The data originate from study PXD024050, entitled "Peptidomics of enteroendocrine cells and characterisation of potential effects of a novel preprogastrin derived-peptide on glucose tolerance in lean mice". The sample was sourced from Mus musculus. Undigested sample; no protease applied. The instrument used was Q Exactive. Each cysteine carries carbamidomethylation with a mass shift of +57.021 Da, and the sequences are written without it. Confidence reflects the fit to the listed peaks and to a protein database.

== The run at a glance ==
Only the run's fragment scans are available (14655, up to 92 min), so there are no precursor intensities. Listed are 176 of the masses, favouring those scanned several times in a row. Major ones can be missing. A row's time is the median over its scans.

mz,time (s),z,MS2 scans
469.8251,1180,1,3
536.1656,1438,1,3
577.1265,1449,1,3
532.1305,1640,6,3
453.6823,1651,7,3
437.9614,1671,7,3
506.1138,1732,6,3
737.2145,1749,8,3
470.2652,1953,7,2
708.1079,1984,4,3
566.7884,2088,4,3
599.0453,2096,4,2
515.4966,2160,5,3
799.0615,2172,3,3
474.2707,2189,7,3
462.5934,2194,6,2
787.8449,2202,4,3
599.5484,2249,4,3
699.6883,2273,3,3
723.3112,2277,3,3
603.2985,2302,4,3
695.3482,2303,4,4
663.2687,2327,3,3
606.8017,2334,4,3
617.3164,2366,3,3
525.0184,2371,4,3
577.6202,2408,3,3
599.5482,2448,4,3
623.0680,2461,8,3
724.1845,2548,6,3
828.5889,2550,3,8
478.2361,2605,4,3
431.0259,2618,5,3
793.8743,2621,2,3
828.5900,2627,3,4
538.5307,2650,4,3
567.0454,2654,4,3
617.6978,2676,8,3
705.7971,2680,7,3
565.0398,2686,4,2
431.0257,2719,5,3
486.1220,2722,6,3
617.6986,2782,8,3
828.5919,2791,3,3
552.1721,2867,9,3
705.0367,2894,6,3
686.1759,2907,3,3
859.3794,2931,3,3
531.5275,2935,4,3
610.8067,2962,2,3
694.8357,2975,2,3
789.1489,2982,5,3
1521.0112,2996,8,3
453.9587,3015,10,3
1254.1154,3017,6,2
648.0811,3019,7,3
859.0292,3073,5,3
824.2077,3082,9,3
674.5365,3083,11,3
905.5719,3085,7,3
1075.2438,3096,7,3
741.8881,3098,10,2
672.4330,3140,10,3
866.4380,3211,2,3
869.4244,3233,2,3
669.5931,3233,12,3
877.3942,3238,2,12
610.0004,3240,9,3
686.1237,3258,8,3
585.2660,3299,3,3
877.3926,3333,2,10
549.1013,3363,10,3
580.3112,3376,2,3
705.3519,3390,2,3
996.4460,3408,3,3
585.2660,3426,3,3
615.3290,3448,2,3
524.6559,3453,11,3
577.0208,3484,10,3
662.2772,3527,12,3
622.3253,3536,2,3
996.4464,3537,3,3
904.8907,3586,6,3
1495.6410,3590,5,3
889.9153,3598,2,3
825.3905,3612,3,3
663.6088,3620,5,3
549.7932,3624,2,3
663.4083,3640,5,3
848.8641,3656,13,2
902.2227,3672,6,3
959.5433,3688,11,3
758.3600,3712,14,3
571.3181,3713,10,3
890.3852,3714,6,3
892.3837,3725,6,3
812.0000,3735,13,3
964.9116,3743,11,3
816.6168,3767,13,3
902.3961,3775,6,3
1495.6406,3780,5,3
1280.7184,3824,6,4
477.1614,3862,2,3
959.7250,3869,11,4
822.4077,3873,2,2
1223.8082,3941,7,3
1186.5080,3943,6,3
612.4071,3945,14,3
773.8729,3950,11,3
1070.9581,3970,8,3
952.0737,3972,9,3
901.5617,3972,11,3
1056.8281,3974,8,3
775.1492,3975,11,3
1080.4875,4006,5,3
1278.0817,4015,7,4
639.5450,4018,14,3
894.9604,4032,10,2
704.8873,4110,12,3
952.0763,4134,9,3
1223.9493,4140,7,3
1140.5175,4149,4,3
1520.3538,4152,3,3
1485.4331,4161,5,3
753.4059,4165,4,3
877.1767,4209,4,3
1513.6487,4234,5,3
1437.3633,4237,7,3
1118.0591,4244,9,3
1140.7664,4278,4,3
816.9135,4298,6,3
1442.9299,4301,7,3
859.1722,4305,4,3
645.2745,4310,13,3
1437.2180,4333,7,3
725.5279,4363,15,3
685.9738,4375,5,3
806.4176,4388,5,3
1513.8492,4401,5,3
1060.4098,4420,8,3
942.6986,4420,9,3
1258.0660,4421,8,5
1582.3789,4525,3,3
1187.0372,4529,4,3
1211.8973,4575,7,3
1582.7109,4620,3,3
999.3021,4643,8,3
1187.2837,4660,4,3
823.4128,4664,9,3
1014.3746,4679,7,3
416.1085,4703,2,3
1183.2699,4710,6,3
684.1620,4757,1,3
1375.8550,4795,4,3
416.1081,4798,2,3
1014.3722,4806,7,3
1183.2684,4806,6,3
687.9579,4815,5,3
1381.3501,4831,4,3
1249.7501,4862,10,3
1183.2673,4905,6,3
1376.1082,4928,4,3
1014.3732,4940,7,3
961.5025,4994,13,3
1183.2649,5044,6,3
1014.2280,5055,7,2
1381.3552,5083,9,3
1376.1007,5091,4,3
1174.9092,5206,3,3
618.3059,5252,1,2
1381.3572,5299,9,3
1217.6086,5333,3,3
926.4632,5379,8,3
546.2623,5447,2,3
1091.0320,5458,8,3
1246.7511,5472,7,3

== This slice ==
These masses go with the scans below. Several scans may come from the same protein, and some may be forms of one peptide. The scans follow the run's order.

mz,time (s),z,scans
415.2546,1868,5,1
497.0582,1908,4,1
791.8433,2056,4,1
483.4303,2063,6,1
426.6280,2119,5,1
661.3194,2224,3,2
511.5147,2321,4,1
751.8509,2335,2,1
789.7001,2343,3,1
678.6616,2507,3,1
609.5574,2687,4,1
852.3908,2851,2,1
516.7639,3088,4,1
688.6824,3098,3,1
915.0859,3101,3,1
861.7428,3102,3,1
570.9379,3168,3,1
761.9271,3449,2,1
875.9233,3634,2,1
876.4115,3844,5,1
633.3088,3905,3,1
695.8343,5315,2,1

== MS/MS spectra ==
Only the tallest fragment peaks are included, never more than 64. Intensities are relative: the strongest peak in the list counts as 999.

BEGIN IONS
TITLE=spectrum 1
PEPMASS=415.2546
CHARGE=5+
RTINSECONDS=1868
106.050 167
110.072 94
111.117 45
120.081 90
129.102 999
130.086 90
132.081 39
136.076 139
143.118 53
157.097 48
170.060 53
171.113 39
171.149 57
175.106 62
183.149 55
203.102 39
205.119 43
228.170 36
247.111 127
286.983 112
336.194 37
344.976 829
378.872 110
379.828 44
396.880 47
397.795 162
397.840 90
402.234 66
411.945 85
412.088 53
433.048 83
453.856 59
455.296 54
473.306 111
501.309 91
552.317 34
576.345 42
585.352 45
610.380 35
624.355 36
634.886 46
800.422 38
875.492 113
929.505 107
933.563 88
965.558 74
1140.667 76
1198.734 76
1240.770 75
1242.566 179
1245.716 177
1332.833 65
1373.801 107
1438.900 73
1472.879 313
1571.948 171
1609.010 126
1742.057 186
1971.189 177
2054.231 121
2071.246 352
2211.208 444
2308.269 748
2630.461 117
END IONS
Peptide matches: {"TTKAVVVKKIETRDGKLVS": "confident"}
Peak annotations: 106.050 y1 | 205.119 y2 | 875.492 y8 | 1245.716 y11 | 1373.801 y12 | 1472.879 y13 | 1571.948 y14 | 1742.057 y16 | 1971.189 y18 | 203.102 b2 | 402.234 b4 | 501.309 b5 | 157.097 b3-H2O++ | 175.106 a2 | 473.306 a5

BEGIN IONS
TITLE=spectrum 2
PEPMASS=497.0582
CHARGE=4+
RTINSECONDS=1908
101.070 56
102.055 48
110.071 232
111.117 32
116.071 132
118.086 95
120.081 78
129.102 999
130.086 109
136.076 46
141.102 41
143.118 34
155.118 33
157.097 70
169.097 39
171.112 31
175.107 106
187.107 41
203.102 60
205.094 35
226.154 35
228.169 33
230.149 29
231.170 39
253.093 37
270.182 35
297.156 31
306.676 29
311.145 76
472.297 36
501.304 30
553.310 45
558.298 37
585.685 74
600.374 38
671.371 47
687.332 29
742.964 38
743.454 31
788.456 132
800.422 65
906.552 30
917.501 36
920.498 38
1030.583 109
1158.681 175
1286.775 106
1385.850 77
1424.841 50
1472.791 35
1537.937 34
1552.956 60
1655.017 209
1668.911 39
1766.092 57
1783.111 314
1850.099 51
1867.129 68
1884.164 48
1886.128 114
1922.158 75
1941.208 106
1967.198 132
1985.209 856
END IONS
Relative to scan 1, the neutral mass is about 87.03 Da lighter. Recurring here: that scan's b2 and b5. Moved by the same mass: that scan's y2 to 118.086 (y1 here), y8 to 788.456 (y7 here), y11 to 1158.681 (y10 here), y12 to 1286.775 (y11 here), y13 to 1385.850 (y12 here).
Peptide matches: {"TTKAVVVKKIETRDGKLV": "confident"}
Peak annotations: 118.086 y1 | 231.170 y2 | 788.456 y7 | 917.501 y8 | 1030.583 y9 | 1158.681 y10 | 1286.775 y11 | 1385.850 y12 | 742.964 y13++ | 1655.017 y15 | 1783.111 y16 | 1884.164 y17 | 203.102 b2 | 501.304 b5 | 600.374 b6 | 585.685 b16+++ | 1766.092 y16-NH3 | 1867.129 y17-NH3 | 157.097 b3-H2O++ | 1850.099 b17-H2O | 175.107 a2 | 1985.209 parent | 270.182 internal AVV | 102.055 imm E

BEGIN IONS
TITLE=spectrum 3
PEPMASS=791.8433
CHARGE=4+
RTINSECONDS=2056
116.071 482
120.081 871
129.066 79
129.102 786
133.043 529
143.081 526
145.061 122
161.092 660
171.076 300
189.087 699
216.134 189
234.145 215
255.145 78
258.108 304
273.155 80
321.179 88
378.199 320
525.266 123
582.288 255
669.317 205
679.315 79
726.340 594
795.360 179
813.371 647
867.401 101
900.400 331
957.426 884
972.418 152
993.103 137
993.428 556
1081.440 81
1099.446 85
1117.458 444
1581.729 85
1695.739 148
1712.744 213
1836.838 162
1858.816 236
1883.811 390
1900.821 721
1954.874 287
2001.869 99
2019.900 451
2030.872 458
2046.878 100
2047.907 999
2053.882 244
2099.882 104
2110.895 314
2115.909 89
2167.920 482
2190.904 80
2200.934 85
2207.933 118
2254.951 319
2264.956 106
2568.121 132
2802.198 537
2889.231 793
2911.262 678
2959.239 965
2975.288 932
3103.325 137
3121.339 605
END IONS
Peptide matches: {"QFHDHQQQQQQFHDHQQQQHQFHD": "doubtful"}
Peak annotations: 2115.909 y16 | 2889.231 y22 | 2207.933 b17-H2O | 120.081 imm F

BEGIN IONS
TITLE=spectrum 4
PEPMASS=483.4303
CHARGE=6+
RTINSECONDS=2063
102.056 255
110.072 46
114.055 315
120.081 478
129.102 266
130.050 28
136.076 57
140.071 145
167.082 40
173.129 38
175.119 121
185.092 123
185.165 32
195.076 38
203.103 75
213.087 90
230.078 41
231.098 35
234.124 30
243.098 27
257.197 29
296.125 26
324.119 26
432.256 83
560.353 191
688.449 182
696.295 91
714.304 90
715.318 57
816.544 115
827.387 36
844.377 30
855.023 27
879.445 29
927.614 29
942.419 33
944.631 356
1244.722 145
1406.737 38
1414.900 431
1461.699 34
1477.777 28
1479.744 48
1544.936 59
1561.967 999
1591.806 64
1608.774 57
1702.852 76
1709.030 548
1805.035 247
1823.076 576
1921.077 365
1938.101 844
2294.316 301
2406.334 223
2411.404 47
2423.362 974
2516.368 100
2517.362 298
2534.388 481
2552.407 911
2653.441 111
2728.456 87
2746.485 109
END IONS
Peptide matches: {"(+42.01)-AETEERSLDNFFAKRDKKKKKER": "confident"}
Peak annotations: 175.119 y1 | 432.256 y3 | 560.353 y4 | 688.449 y5 | 816.544 y6 | 944.631 y7 | 1414.900 y11 | 1561.967 y12 | 1709.030 y13 | 855.023 y13++ | 1823.076 y14 | 1938.101 y15 | 2294.316 y18 | 2423.362 y19 | 2552.407 y20 | 2653.441 y21 | 114.055 b1 | 243.098 b2 | 927.614 y7-NH3 | 1544.936 y12-NH3 | 1921.077 y15-NH3 | 2406.334 y19-NH3 | 2534.388 y20-H2O | 203.103 internal ET-CO | 213.087 internal ET-H2O | 230.078 internal DN | 231.098 internal ET | 257.197 internal KK | 102.056 imm E | 120.081 imm F

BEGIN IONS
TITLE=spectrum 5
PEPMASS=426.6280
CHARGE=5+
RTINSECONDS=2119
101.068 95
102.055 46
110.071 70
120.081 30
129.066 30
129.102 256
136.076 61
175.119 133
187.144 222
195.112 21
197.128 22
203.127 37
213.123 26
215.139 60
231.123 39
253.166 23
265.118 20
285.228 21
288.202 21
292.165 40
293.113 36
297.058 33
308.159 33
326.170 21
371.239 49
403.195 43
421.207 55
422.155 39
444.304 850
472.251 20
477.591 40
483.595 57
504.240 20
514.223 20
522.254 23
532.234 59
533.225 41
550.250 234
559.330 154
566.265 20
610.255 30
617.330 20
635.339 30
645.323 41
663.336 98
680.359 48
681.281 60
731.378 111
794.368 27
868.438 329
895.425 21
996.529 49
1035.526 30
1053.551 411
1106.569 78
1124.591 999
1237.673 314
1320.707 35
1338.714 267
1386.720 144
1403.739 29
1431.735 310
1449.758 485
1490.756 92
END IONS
Peptide matches: {"KYEELQTLAGKHGDDLRR": "confident"}
Peak annotations: 175.119 y1 | 444.304 y3 | 559.330 y4 | 731.378 y6 | 868.438 y7 | 996.529 y8 | 1053.551 y9 | 1124.591 y10 | 1237.673 y11 | 1338.714 y12 | 292.165 b2 | 421.207 b3 | 550.250 b4 | 663.336 b5 | 1320.707 y12-H2O | 1449.758 y13-NH3 | 403.195 b3-H2O | 532.234 b4-H2O | 533.225 b4-NH3 | 645.323 b5-H2O | 522.254 a4 | 635.339 a5 | 129.066 internal AG | 187.144 internal TL-CO | 197.128 internal TL-H2O | 215.139 internal TL | 265.118 internal YE-CO | 293.113 internal YE | 422.155 internal YEE | 102.055 imm E | 110.071 imm H | 136.076 imm Y

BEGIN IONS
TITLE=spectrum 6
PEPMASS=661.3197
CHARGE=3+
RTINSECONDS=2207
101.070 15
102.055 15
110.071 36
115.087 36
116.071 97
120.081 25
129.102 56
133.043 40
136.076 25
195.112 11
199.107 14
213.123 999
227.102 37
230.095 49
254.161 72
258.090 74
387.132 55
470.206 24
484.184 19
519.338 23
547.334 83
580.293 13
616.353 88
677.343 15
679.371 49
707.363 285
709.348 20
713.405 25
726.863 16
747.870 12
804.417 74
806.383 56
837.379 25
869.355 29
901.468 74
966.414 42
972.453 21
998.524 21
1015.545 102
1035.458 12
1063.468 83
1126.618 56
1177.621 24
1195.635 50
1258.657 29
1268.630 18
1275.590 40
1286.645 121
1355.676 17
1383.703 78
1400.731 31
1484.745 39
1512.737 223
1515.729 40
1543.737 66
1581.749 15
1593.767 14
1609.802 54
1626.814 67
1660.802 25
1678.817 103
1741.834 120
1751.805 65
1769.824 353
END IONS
Peptide matches: {"RPPPVCPPPKCPEPCPP": "confident"}
Peak annotations: 116.071 y1 | 213.123 y2 | 470.206 y4 | 1275.590 y11 | 254.161 b2 | 547.334 b5 | 707.363 b6 | 804.417 b7 | 901.468 b8 | 998.524 b9 | 1126.618 b10 | 1286.645 b11 | 1383.703 b12 | 1512.737 b13 | 1609.802 b14 | 1769.824 b15 | 195.112 y2-H2O | 966.414 y8-H2O | 1063.468 y9-H2O | 1268.630 b11-H2O | 747.870 b13-H2O++ | 1751.805 b15-H2O | 519.338 a5 | 679.371 a6 | 1258.657 a11 | 1484.745 a13 | 1741.834 a15 | 199.107 internal PE-CO | 227.102 internal PE | 230.095 internal CP-CO | 258.090 internal CP | 387.132 internal CPE | 484.184 internal CPEP | 580.293 internal PPPKC | 677.343 internal PPPKCP | 102.055 imm E | 133.043 imm C(cam)

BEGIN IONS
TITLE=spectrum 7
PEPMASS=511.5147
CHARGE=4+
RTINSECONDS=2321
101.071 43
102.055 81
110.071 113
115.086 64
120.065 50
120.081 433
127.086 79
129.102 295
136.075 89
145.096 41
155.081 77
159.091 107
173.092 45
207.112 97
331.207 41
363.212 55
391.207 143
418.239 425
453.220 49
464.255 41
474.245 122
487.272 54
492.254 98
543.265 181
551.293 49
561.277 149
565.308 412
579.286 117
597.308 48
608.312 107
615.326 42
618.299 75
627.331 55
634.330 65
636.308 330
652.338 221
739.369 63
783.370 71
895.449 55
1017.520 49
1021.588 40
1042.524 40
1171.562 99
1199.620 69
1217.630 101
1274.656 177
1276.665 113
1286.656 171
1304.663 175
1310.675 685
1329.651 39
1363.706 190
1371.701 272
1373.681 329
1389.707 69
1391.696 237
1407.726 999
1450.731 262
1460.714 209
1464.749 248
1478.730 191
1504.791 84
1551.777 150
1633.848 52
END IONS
Peptide matches: {"RSFTSGPGARISSSSFSRVG": "confident"}
Peak annotations: 331.207 y3 | 418.239 y4 | 565.308 y5 | 652.338 y6 | 739.369 y7 | 627.331 y12++ | 1310.675 y13 | 1407.726 y14 | 1464.749 y15 | 1551.777 y16 | 391.207 b3 | 492.254 b4 | 579.286 b5 | 636.308 b6 | 1017.520 b10 | 1217.630 b12 | 1304.663 b13 | 1391.696 b14 | 1478.730 b15 | 634.330 y6-H2O | 1389.707 y14-H2O | 474.245 b4-H2O | 561.277 b5-H2O | 618.299 b6-H2O | 1199.620 b12-H2O | 1286.656 b13-H2O | 1373.681 b14-H2O | 1460.714 b15-H2O | 363.212 a3 | 551.293 a5 | 608.312 a6 | 1276.665 a13 | 1363.706 a14 | 1450.731 a15 | 127.086 internal GP-CO | 155.081 internal GP | 120.081 imm F

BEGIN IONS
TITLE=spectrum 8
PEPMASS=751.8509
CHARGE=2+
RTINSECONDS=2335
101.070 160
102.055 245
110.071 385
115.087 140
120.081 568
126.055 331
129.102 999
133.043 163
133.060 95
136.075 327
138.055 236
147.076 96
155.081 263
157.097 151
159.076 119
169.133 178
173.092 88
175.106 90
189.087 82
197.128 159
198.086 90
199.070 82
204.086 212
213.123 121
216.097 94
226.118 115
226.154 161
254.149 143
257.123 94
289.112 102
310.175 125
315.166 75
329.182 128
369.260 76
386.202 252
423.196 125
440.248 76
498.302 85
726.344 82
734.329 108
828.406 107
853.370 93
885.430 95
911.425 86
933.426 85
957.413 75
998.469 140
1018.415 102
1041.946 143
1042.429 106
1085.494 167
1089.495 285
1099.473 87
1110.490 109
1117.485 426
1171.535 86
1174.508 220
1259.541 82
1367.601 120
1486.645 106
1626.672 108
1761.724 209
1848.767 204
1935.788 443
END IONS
Peptide matches: {"VGSSSSSFRGSMGTGV": "fairly confident", "EECRLSGEGVGPVN": "doubtful"}
Another sequence also explains some of the peaks.
Peak annotations, assuming the first: 175.106 y2 | 911.425 y9 | 998.469 y10 | 1085.494 y11 | 1259.541 y13 | 157.097 b2 | 315.166 y4-H2O | 226.118 b3-H2O | 1367.601 b15-H2O | 129.102 a2 | 198.086 internal GTG-H2O | 216.097 internal GTG | 120.081 imm F

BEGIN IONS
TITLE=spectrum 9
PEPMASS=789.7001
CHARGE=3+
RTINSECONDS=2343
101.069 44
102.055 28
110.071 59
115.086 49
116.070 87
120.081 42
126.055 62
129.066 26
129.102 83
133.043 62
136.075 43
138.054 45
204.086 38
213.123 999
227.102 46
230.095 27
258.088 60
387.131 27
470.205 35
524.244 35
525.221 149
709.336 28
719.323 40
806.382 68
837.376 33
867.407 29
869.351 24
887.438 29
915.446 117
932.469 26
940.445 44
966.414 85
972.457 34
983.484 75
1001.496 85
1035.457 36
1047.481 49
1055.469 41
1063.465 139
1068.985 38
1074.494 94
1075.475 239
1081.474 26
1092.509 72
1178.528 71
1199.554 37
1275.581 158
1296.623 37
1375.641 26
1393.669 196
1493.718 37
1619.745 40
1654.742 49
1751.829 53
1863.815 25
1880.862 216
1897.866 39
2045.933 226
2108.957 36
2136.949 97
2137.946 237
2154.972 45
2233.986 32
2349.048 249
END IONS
Against scan 6, the neutral mass is about 385.14 Da heavier. Recurring here: scan 6's y1, y2, y4 and y11. Moved by the same mass: scan 6's b5 to 932.469 (b8 here), b6 to 1092.509 (b9 here), b13 to 1897.866 (b16 here), b15 to 2154.972 (b18 here).
Peptide matches: {"QPCRPPPVCPPPKCPEPCPP": "fairly confident"}
Peak annotations: 116.070 y1 | 213.123 y2 | 470.205 y4 | 1081.474 y9 | 1178.528 y10 | 1275.581 y11 | 932.469 b8 | 1092.509 b9 | 1897.866 b16 | 2154.972 b18 | 966.414 y8-H2O | 1063.465 y9-H2O | 524.244 b4-H2O | 525.221 b4-NH3 | 719.323 b6-NH3 | 915.446 b8-NH3 | 1074.494 b9-H2O | 1075.475 b9-NH3 | 1654.742 b14-NH3 | 1751.829 b15-NH3 | 1880.862 b16-NH3 | 940.445 b16-H2O++ | 2136.949 b18-H2O | 2137.946 b18-NH3 | 1068.985 b18-H2O++ | 2233.986 b19-H2O | 227.102 internal PE | 230.095 internal PC-CO | 258.088 internal PC | 387.131 internal CPE | 709.336 internal PPKCPE | 102.055 imm E | 133.043 imm C(cam)

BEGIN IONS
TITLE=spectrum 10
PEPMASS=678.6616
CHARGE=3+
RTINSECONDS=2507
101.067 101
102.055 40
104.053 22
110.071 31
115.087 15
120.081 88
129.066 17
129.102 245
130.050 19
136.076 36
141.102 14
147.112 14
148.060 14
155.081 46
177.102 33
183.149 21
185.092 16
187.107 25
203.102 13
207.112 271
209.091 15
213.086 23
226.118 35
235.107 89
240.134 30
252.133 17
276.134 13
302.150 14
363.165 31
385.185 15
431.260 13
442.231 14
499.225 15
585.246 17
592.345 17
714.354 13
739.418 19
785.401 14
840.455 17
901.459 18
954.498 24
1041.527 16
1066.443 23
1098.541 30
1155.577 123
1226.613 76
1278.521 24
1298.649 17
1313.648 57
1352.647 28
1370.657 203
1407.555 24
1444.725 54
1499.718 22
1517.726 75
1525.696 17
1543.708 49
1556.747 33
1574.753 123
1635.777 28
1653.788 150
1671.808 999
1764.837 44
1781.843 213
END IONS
Peptide matches: {"SFQPGFGSAGGSNTFSRTTK": "confident"}
Peak annotations: 147.112 y1 | 592.345 y5 | 739.418 y6 | 840.455 y7 | 954.498 y8 | 1041.527 y9 | 1098.541 y10 | 1155.577 y11 | 1226.613 y12 | 1313.648 y13 | 1370.657 y14 | 1517.726 y15 | 1574.753 y16 | 1671.808 y17 | 235.107 b2 | 363.165 b3 | 129.102 y1-H2O | 1352.647 y14-H2O | 1499.718 y15-H2O | 1556.747 y16-H2O | 1653.788 y17-H2O | 1781.843 y18-H2O | 499.225 b5-H2O | 1278.521 b14-NH3 | 207.112 a2 | 129.066 internal AG | 155.081 internal PG | 185.092 internal TT-H2O | 203.102 internal TT | 226.118 internal QP | 276.134 internal FQ | 302.150 internal PGF | 120.081 imm F

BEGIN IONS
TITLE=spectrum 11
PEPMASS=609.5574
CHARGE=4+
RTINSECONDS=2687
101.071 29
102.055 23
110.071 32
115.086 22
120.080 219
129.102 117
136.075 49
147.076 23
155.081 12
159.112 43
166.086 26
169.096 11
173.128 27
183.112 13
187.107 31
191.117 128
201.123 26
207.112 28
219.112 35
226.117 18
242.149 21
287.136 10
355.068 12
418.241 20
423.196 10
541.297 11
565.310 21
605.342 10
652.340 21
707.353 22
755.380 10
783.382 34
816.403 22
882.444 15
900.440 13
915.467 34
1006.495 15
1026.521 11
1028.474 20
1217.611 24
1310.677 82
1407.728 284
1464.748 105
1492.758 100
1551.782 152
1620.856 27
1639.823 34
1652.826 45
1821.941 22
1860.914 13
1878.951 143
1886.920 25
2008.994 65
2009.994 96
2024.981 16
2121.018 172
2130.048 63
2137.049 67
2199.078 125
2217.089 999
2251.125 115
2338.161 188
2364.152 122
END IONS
Relative to scan 7, this peptide measures about 392.17 Da heavier. Shared peaks include that scan's y4, y5, y6, y13, y14, y15 and y16. Moved by the same mass: that scan's b3 to 783.382 (b7 here), b6 to 1028.474 (b10 here).
Peptide matches: {"AFSSRSFTSGPGARISSSSFSRVG": "confident"}
Peak annotations: 418.241 y4 | 565.310 y5 | 652.340 y6 | 1026.521 y10 | 1310.677 y13 | 1407.728 y14 | 1464.748 y15 | 1551.782 y16 | 1652.826 y17 | 900.440 y18++ | 1886.920 y19 | 2130.048 y21 | 2217.089 y22 | 2364.152 y23 | 219.112 b2 | 783.382 b7 | 1028.474 b10 | 2199.078 y22-H2O | 191.117 a2 | 755.380 a7 | 155.081 internal GP | 173.128 internal IS-CO | 183.112 internal IS-H2O | 201.123 internal IS | 226.117 internal PGA | 120.080 imm F

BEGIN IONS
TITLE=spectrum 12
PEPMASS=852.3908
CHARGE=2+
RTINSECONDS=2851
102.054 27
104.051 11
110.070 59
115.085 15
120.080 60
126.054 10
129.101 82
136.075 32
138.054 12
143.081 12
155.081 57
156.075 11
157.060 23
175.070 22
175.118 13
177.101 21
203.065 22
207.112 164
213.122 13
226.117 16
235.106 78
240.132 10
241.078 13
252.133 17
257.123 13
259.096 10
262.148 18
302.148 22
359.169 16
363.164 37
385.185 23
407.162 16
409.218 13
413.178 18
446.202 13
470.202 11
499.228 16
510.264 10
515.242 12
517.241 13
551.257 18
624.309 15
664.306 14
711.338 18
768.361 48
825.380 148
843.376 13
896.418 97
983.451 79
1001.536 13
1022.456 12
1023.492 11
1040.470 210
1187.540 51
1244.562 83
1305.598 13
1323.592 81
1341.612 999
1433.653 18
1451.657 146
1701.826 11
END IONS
Against scan 10, this peptide measures about 330.20 Da lighter. Shared peaks include that scan's b2 and b3. Shifted by that mass: that scan's y5 to 262.148 (y2 here), y6 to 409.218 (y3 here), y7 to 510.264 (y4 here), y8 to 624.309 (y5 here), y9 to 711.338 (y6 here).
Peptide matches: {"SFQPGFGSAGGSNTFSR": "confident"}
Peak annotations: 175.118 y1 | 262.148 y2 | 409.218 y3 | 510.264 y4 | 624.309 y5 | 711.338 y6 | 768.361 y7 | 825.380 y8 | 896.418 y9 | 983.451 y10 | 1040.470 y11 | 1187.540 y12 | 1244.562 y13 | 1341.612 y14 | 235.106 b2 | 363.164 b3 | 517.241 b5 | 664.306 b6 | 1022.456 y11-H2O | 1323.592 y14-H2O | 1451.657 y15-H2O | 499.228 b5-H2O | 207.112 a2 | 843.376 parent-H2O++ | 155.081 internal PG | 226.117 internal QP | 302.148 internal PGF | 359.169 internal PGFG | 446.202 internal PGFGS | 120.080 imm F

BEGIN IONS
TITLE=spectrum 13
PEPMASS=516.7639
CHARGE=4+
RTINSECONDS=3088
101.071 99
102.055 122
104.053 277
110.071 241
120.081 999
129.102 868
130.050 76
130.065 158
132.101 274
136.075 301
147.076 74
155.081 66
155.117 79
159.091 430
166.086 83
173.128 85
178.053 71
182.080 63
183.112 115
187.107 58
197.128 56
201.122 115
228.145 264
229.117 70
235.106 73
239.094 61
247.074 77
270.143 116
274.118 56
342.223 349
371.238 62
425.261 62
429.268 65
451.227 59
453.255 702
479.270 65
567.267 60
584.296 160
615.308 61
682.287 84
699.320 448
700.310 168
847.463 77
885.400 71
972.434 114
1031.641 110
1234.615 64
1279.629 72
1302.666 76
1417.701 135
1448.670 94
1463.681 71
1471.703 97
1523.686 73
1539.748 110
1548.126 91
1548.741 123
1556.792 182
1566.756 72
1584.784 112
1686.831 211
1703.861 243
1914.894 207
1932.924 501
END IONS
Peptide matches: {"RAPQMDWSKKNELFSNL": "confident"}
Peak annotations: 132.101 y1 | 228.145 b2 | 453.255 b4 | 584.296 b5 | 699.320 b6 | 885.400 b7 | 972.434 b8 | 1471.703 b12 | 1584.784 b13 | 1932.924 b16 | 229.117 y2-NH3 | 567.267 b5-NH3 | 425.261 a4 | 1556.792 a13 | 235.106 internal FS | 247.074 internal MD | 274.118 internal WS | 371.238 internal KKN | 101.071 imm Q | 102.055 imm E | 104.053 imm M | 120.081 imm F | 159.091 imm W

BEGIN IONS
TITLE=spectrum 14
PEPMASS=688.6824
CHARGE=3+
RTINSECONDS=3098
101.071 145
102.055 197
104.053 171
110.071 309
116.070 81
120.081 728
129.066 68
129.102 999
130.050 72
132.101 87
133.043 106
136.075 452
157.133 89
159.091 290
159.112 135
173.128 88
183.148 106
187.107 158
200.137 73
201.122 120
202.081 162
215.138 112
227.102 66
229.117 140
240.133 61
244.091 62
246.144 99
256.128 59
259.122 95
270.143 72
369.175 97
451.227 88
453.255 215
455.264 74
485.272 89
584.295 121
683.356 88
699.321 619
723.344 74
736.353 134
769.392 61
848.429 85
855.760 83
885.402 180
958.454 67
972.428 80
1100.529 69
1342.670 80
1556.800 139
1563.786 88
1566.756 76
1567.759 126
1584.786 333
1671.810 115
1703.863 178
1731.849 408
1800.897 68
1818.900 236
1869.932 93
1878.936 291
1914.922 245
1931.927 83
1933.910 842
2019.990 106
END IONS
The same neutral mass as scan 13, in a different charge state and at about the same time. The peaks in common include scan 13's b4, b5, b6, b7, b8, b13 and y1.
Peptide matches: {"RAPQMDWSKKNELFSNL": "confident"}
Peak annotations: 132.101 y1 | 246.144 y2 | 683.356 y11++ | 453.255 b4 | 584.295 b5 | 699.321 b6 | 885.402 b7 | 972.428 b8 | 1100.529 b9 | 1342.670 b11 | 736.353 b12++ | 1584.786 b13 | 1731.849 b14 | 1818.900 b15 | 229.117 y2-NH3 | 1566.756 b13-H2O | 1567.759 b13-NH3 | 1800.897 b15-H2O | 1914.922 b16-H2O | 958.454 b16-NH3++ | 1556.800 a13 | 1703.863 a14 | 202.081 internal SN | 244.091 internal NE | 485.272 internal KNEL | 101.071 imm Q | 102.055 imm E | 104.053 imm M | 120.081 imm F | 159.091 imm W

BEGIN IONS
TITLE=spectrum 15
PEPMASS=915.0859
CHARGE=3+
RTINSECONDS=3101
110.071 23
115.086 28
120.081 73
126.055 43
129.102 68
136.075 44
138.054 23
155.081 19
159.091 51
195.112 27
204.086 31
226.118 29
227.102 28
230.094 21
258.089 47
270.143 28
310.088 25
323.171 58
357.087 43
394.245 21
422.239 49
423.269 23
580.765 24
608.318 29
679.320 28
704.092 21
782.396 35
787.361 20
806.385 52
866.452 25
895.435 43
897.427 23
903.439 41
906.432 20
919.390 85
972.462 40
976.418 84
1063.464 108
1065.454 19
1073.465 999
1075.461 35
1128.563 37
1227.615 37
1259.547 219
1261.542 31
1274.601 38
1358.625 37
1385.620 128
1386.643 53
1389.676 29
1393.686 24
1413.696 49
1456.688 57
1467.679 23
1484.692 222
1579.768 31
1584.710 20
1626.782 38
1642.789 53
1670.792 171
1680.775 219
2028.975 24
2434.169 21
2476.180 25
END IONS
Peptide matches: {"PPPKCPEPCPPQVWPGPCRPVMC": "confident"}
Peak annotations: 310.088 y2 | 919.390 y7 | 976.418 y8 | 1073.465 y9 | 1259.547 y10 | 1358.625 y11 | 1680.775 y14 | 195.112 b2 | 806.385 b7 | 903.439 b8 | 1063.464 b9 | 580.765 b10++ | 1385.620 b12 | 1484.692 b13 | 1670.792 b14 | 2434.169 b21 | 1467.679 b13-NH3 | 1274.601 b22-NH3++ | 1642.789 a14 | 155.081 internal PG | 226.118 internal PQ | 227.102 internal PE | 230.094 internal CP-CO | 258.089 internal CP | 323.171 internal PPQ | 422.239 internal PPQV | 608.318 internal PPQVW | 679.320 internal PCPPQV | 159.091 imm W

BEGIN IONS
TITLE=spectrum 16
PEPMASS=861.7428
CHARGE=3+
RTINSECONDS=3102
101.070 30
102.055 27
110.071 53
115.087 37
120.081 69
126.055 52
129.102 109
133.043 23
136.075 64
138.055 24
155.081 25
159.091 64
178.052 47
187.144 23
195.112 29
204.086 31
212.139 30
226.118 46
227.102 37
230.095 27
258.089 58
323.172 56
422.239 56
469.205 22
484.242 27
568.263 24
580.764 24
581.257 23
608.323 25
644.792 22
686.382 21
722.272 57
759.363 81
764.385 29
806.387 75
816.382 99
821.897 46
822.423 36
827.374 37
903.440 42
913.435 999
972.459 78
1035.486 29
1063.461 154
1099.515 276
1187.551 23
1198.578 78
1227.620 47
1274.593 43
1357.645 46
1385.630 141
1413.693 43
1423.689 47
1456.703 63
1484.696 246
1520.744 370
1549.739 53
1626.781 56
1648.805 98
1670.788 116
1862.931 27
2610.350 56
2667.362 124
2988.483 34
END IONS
Against scan 15, this peptide measures about 160.03 Da lighter. Recurring here: scan 15's b2, b7, b8, b9, b10++, b12, b13 and b14. Moved by the same mass: scan 15's y7 to 759.363 (y6 here), y8 to 816.382 (y7 here), y9 to 913.435 (y8 here), y10 to 1099.515 (y9 here), y11 to 1198.578 (y10 here).
Peptide matches: {"PPPKCPEPCPPQVWPGPCRPVM": "fairly confident"}
Peak annotations: 759.363 y6 | 816.382 y7 | 913.435 y8 | 1099.515 y9 | 1198.578 y10 | 1423.689 y12 | 1520.744 y13 | 195.112 b2 | 806.387 b7 | 903.440 b8 | 1063.461 b9 | 580.764 b10++ | 1385.630 b12 | 1484.696 b13 | 1670.788 b14 | 827.374 b14-NH3++ | 1456.703 a13 | 155.081 internal PG | 226.118 internal PQ | 227.102 internal PE | 230.095 internal CP-CO | 258.089 internal CP | 323.172 internal PPQ | 422.239 internal PPQV | 568.263 internal PGPCR | 101.070 imm Q | 102.055 imm E | 133.043 imm C(cam) | 159.091 imm W

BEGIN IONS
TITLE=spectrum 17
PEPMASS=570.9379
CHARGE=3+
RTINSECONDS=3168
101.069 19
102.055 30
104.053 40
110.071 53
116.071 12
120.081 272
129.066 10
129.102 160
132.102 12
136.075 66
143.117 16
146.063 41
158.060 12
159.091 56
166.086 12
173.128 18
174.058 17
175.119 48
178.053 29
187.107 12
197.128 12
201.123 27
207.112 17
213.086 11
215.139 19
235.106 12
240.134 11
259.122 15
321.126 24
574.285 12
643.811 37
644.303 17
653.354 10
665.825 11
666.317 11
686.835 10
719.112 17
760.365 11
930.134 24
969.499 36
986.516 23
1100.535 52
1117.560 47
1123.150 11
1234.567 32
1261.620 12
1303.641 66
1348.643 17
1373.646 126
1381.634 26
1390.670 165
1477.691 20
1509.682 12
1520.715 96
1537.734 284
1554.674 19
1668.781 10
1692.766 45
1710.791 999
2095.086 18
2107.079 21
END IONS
Peptide matches: {"(+42.01)-MFSWMGRQAGGRER": "fairly confident"}
Peak annotations: 175.119 y1 | 986.516 y9 | 1117.560 y10 | 1303.641 y11 | 1390.670 y12 | 1537.734 y13 | 174.058 b1 | 321.126 b2 | 969.499 y9-NH3 | 1100.535 y10-NH3 | 643.811 y11-NH3++ | 1373.646 y12-NH3 | 686.835 y12-H2O++ | 1520.715 y13-NH3 | 760.365 y13-H2O++ | 146.063 a1 | 1710.791 parent | 129.066 internal AG | 207.112 internal FS-CO | 235.106 internal FS | 102.055 imm E | 104.053 imm M | 120.081 imm F | 159.091 imm W

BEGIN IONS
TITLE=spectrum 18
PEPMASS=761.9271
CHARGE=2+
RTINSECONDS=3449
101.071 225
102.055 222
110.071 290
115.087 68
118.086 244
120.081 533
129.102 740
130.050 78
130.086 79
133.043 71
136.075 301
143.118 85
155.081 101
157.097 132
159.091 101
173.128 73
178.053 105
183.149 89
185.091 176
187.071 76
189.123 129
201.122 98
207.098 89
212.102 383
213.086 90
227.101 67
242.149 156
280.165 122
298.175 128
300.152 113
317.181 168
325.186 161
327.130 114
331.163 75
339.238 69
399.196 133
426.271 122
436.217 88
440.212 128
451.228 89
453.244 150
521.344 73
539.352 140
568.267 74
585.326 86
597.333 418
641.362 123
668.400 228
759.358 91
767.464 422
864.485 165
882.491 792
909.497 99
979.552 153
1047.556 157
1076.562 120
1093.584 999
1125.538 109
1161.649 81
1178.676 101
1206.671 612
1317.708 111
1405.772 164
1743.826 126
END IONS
Peptide matches: {"SPLKLEVDPNIQAV": "confident"}
Peak annotations: 118.086 y1 | 189.123 y2 | 317.181 y3 | 641.362 y6 | 185.091 b2 | 298.175 b3 | 426.271 b4 | 539.352 b5 | 668.400 b6 | 767.464 b7 | 882.491 b8 | 979.552 b9 | 1093.584 b10 | 1206.671 b11 | 1405.772 b13 | 300.152 y3-NH3 | 280.165 b3-H2O | 521.344 b5-H2O | 864.485 b8-H2O | 1076.562 b10-NH3 | 1317.708 b12-NH3 | 157.097 a2 | 1178.676 a11 | 212.102 internal PN | 213.086 internal DP | 242.149 internal IQ | 325.186 internal PNI | 327.130 internal DPN | 339.238 internal PLK | 440.212 internal DPNI | 453.244 internal PNIQ | 101.071 imm Q | 102.055 imm E

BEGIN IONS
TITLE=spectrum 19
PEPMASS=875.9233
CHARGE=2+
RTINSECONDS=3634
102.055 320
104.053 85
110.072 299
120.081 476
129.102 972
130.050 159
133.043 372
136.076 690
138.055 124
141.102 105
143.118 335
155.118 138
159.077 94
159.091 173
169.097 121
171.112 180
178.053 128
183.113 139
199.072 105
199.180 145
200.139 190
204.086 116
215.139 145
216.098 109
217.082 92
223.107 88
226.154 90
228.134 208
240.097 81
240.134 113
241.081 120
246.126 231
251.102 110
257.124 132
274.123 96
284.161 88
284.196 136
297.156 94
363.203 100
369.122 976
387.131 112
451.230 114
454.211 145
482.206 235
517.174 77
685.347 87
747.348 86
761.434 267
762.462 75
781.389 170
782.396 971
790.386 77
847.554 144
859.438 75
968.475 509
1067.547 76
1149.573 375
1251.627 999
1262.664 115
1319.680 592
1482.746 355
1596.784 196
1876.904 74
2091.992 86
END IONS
Peptide matches: {"EPCLPSVWPGPCRPV": "confident"}
Peak annotations: 215.139 y2 | 685.347 y6 | 782.396 y7 | 968.475 y8 | 1067.547 y9 | 1251.627 y11 | 387.131 b3 | 369.122 b3-H2O | 482.206 b4-H2O | 102.055 a1 | 284.161 internal PSV | 133.043 imm C(cam) | 159.091 imm W

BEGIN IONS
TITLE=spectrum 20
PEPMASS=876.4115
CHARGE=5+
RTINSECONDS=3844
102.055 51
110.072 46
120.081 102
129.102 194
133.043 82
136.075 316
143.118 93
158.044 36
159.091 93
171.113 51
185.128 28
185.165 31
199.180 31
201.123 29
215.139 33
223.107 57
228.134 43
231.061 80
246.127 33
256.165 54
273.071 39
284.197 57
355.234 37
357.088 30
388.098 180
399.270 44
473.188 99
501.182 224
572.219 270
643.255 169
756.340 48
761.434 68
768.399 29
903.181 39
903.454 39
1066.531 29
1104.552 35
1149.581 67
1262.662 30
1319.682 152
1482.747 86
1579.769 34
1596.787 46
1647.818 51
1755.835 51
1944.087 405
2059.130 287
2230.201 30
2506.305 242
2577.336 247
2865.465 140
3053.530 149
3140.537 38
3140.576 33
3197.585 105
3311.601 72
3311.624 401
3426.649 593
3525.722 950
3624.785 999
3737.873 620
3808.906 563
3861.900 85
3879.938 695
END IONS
Peptide matches: no reliable match

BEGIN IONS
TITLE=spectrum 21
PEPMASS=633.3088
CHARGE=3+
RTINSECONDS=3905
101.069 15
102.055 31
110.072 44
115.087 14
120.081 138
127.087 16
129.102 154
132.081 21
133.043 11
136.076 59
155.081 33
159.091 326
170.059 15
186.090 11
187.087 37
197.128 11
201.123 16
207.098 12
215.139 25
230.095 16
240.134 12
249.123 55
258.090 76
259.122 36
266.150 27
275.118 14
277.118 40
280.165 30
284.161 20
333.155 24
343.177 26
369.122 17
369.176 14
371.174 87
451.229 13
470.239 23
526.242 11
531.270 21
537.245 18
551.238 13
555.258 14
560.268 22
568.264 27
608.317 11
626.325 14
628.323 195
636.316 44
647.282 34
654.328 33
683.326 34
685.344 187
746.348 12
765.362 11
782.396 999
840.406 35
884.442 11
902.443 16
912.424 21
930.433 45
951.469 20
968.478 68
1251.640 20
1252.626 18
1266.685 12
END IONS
Against scan 19, the neutral mass is about 147.07 Da heavier. The peaks in common include that scan's y2, y6, y7, y8 and y11.
Peptide matches: {"FEPCLPSVWPGPCRPV": "confident"}
Peak annotations: 215.139 y2 | 531.270 y4 | 628.323 y5 | 685.344 y6 | 343.177 y6++ | 782.396 y7 | 968.478 y8 | 1251.640 y11 | 277.118 b2 | 647.282 b5 | 930.433 b8 | 197.128 y2-H2O | 765.362 y7-NH3 | 912.424 b8-H2O | 249.123 a2 | 902.443 a8 | 127.087 internal PG-CO | 155.081 internal PG | 230.095 internal PC-CO | 258.090 internal PC | 266.150 internal PSV-H2O | 284.161 internal PSV | 371.174 internal PCL | 470.239 internal PSVW | 555.258 internal PCLPS | 568.264 internal PGPCR | 654.328 internal PCLPSV | 102.055 imm E | 120.081 imm F | 133.043 imm C(cam) | 159.091 imm W

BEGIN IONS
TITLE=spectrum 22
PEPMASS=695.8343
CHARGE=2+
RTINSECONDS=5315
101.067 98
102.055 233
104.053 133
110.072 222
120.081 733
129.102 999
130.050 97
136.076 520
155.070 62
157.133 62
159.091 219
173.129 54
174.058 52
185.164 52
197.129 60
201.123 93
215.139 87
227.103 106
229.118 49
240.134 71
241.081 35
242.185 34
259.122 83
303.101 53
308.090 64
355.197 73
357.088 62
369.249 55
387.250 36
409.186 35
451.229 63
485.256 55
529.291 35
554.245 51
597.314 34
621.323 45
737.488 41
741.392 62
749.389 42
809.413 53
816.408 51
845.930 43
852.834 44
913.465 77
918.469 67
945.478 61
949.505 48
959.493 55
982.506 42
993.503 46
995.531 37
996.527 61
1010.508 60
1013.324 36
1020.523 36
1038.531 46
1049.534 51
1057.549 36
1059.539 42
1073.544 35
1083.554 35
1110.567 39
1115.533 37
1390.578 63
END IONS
Peptide matches: unknown

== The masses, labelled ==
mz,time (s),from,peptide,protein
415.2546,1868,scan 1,TTKAVVVKKIETRDGKLVS,Krt8 (or a close relative)
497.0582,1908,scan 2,TTKAVVVKKIETRDGKLV,Krt8 (or a close relative)
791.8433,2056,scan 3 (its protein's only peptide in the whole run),QFHDHQQQQQQFHDHQQQQHQFHD (only a guess),"Sry, if the peptide is right (rests on one peptide)"
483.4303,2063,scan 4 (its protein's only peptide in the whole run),(+42.01)-AETEERSLDNFFAKRDKKKKKER,Cdv3 (rests on one peptide)
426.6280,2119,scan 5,KYEELQTLAGKHGDDLRR,Krt8 (or a close relative)
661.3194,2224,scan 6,RPPPVCPPPKCPEPCPP,Sprr2a1
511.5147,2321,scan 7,RSFTSGPGARISSSSFSRVG,Krt8 (or a close relative)
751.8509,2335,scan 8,VGSSSSSFRGSMGTGV,Krt8 (or a close relative)
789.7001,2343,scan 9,QPCRPPPVCPPPKCPEPCPP,Sprr2a1
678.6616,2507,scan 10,SFQPGFGSAGGSNTFSRTTK,Krt8 (or a close relative)
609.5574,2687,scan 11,AFSSRSFTSGPGARISSSSFSRVG,Krt8 (or a close relative)
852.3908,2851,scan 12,SFQPGFGSAGGSNTFSR,Krt8 (or a close relative)
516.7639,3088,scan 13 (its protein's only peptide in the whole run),RAPQMDWSKKNELFSNL,Nherf1 (rests on one peptide)
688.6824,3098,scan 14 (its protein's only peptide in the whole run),RAPQMDWSKKNELFSNL,Nherf1 (rests on one peptide)
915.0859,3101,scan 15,PPPKCPEPCPPQVWPGPCRPVMC,Sprr2a1
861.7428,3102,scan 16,PPPKCPEPCPPQVWPGPCRPVM,Sprr2a1
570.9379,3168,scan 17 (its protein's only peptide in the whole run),(+42.01)-MFSWMGRQAGGRER,Ehd4 (rests on one peptide)
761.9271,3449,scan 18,SPLKLEVDPNIQAV,Krt8 (or a close relative)
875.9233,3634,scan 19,EPCLPSVWPGPCRPV,Sprr2a1
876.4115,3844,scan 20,unknown,-
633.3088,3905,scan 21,FEPCLPSVWPGPCRPV,Sprr2a1
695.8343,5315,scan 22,unknown,-

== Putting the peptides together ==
- Scans 1, 2, 5, 7, 8, 10, 11, 12 and 18: 9 peptides of Keratin, type II cytoskeletal 8 (Krt8, P11679). These scans cover residues 19-56, 80-93, 291-308 and 447-482 of its 490 residues.
- Scans 6, 9, 15, 16, 19 and 21: 6 peptides of Small proline-rich protein 2A1 (Sprr2a1, Q9CQK8). These scans cover residues 10-57 of its 83 residues.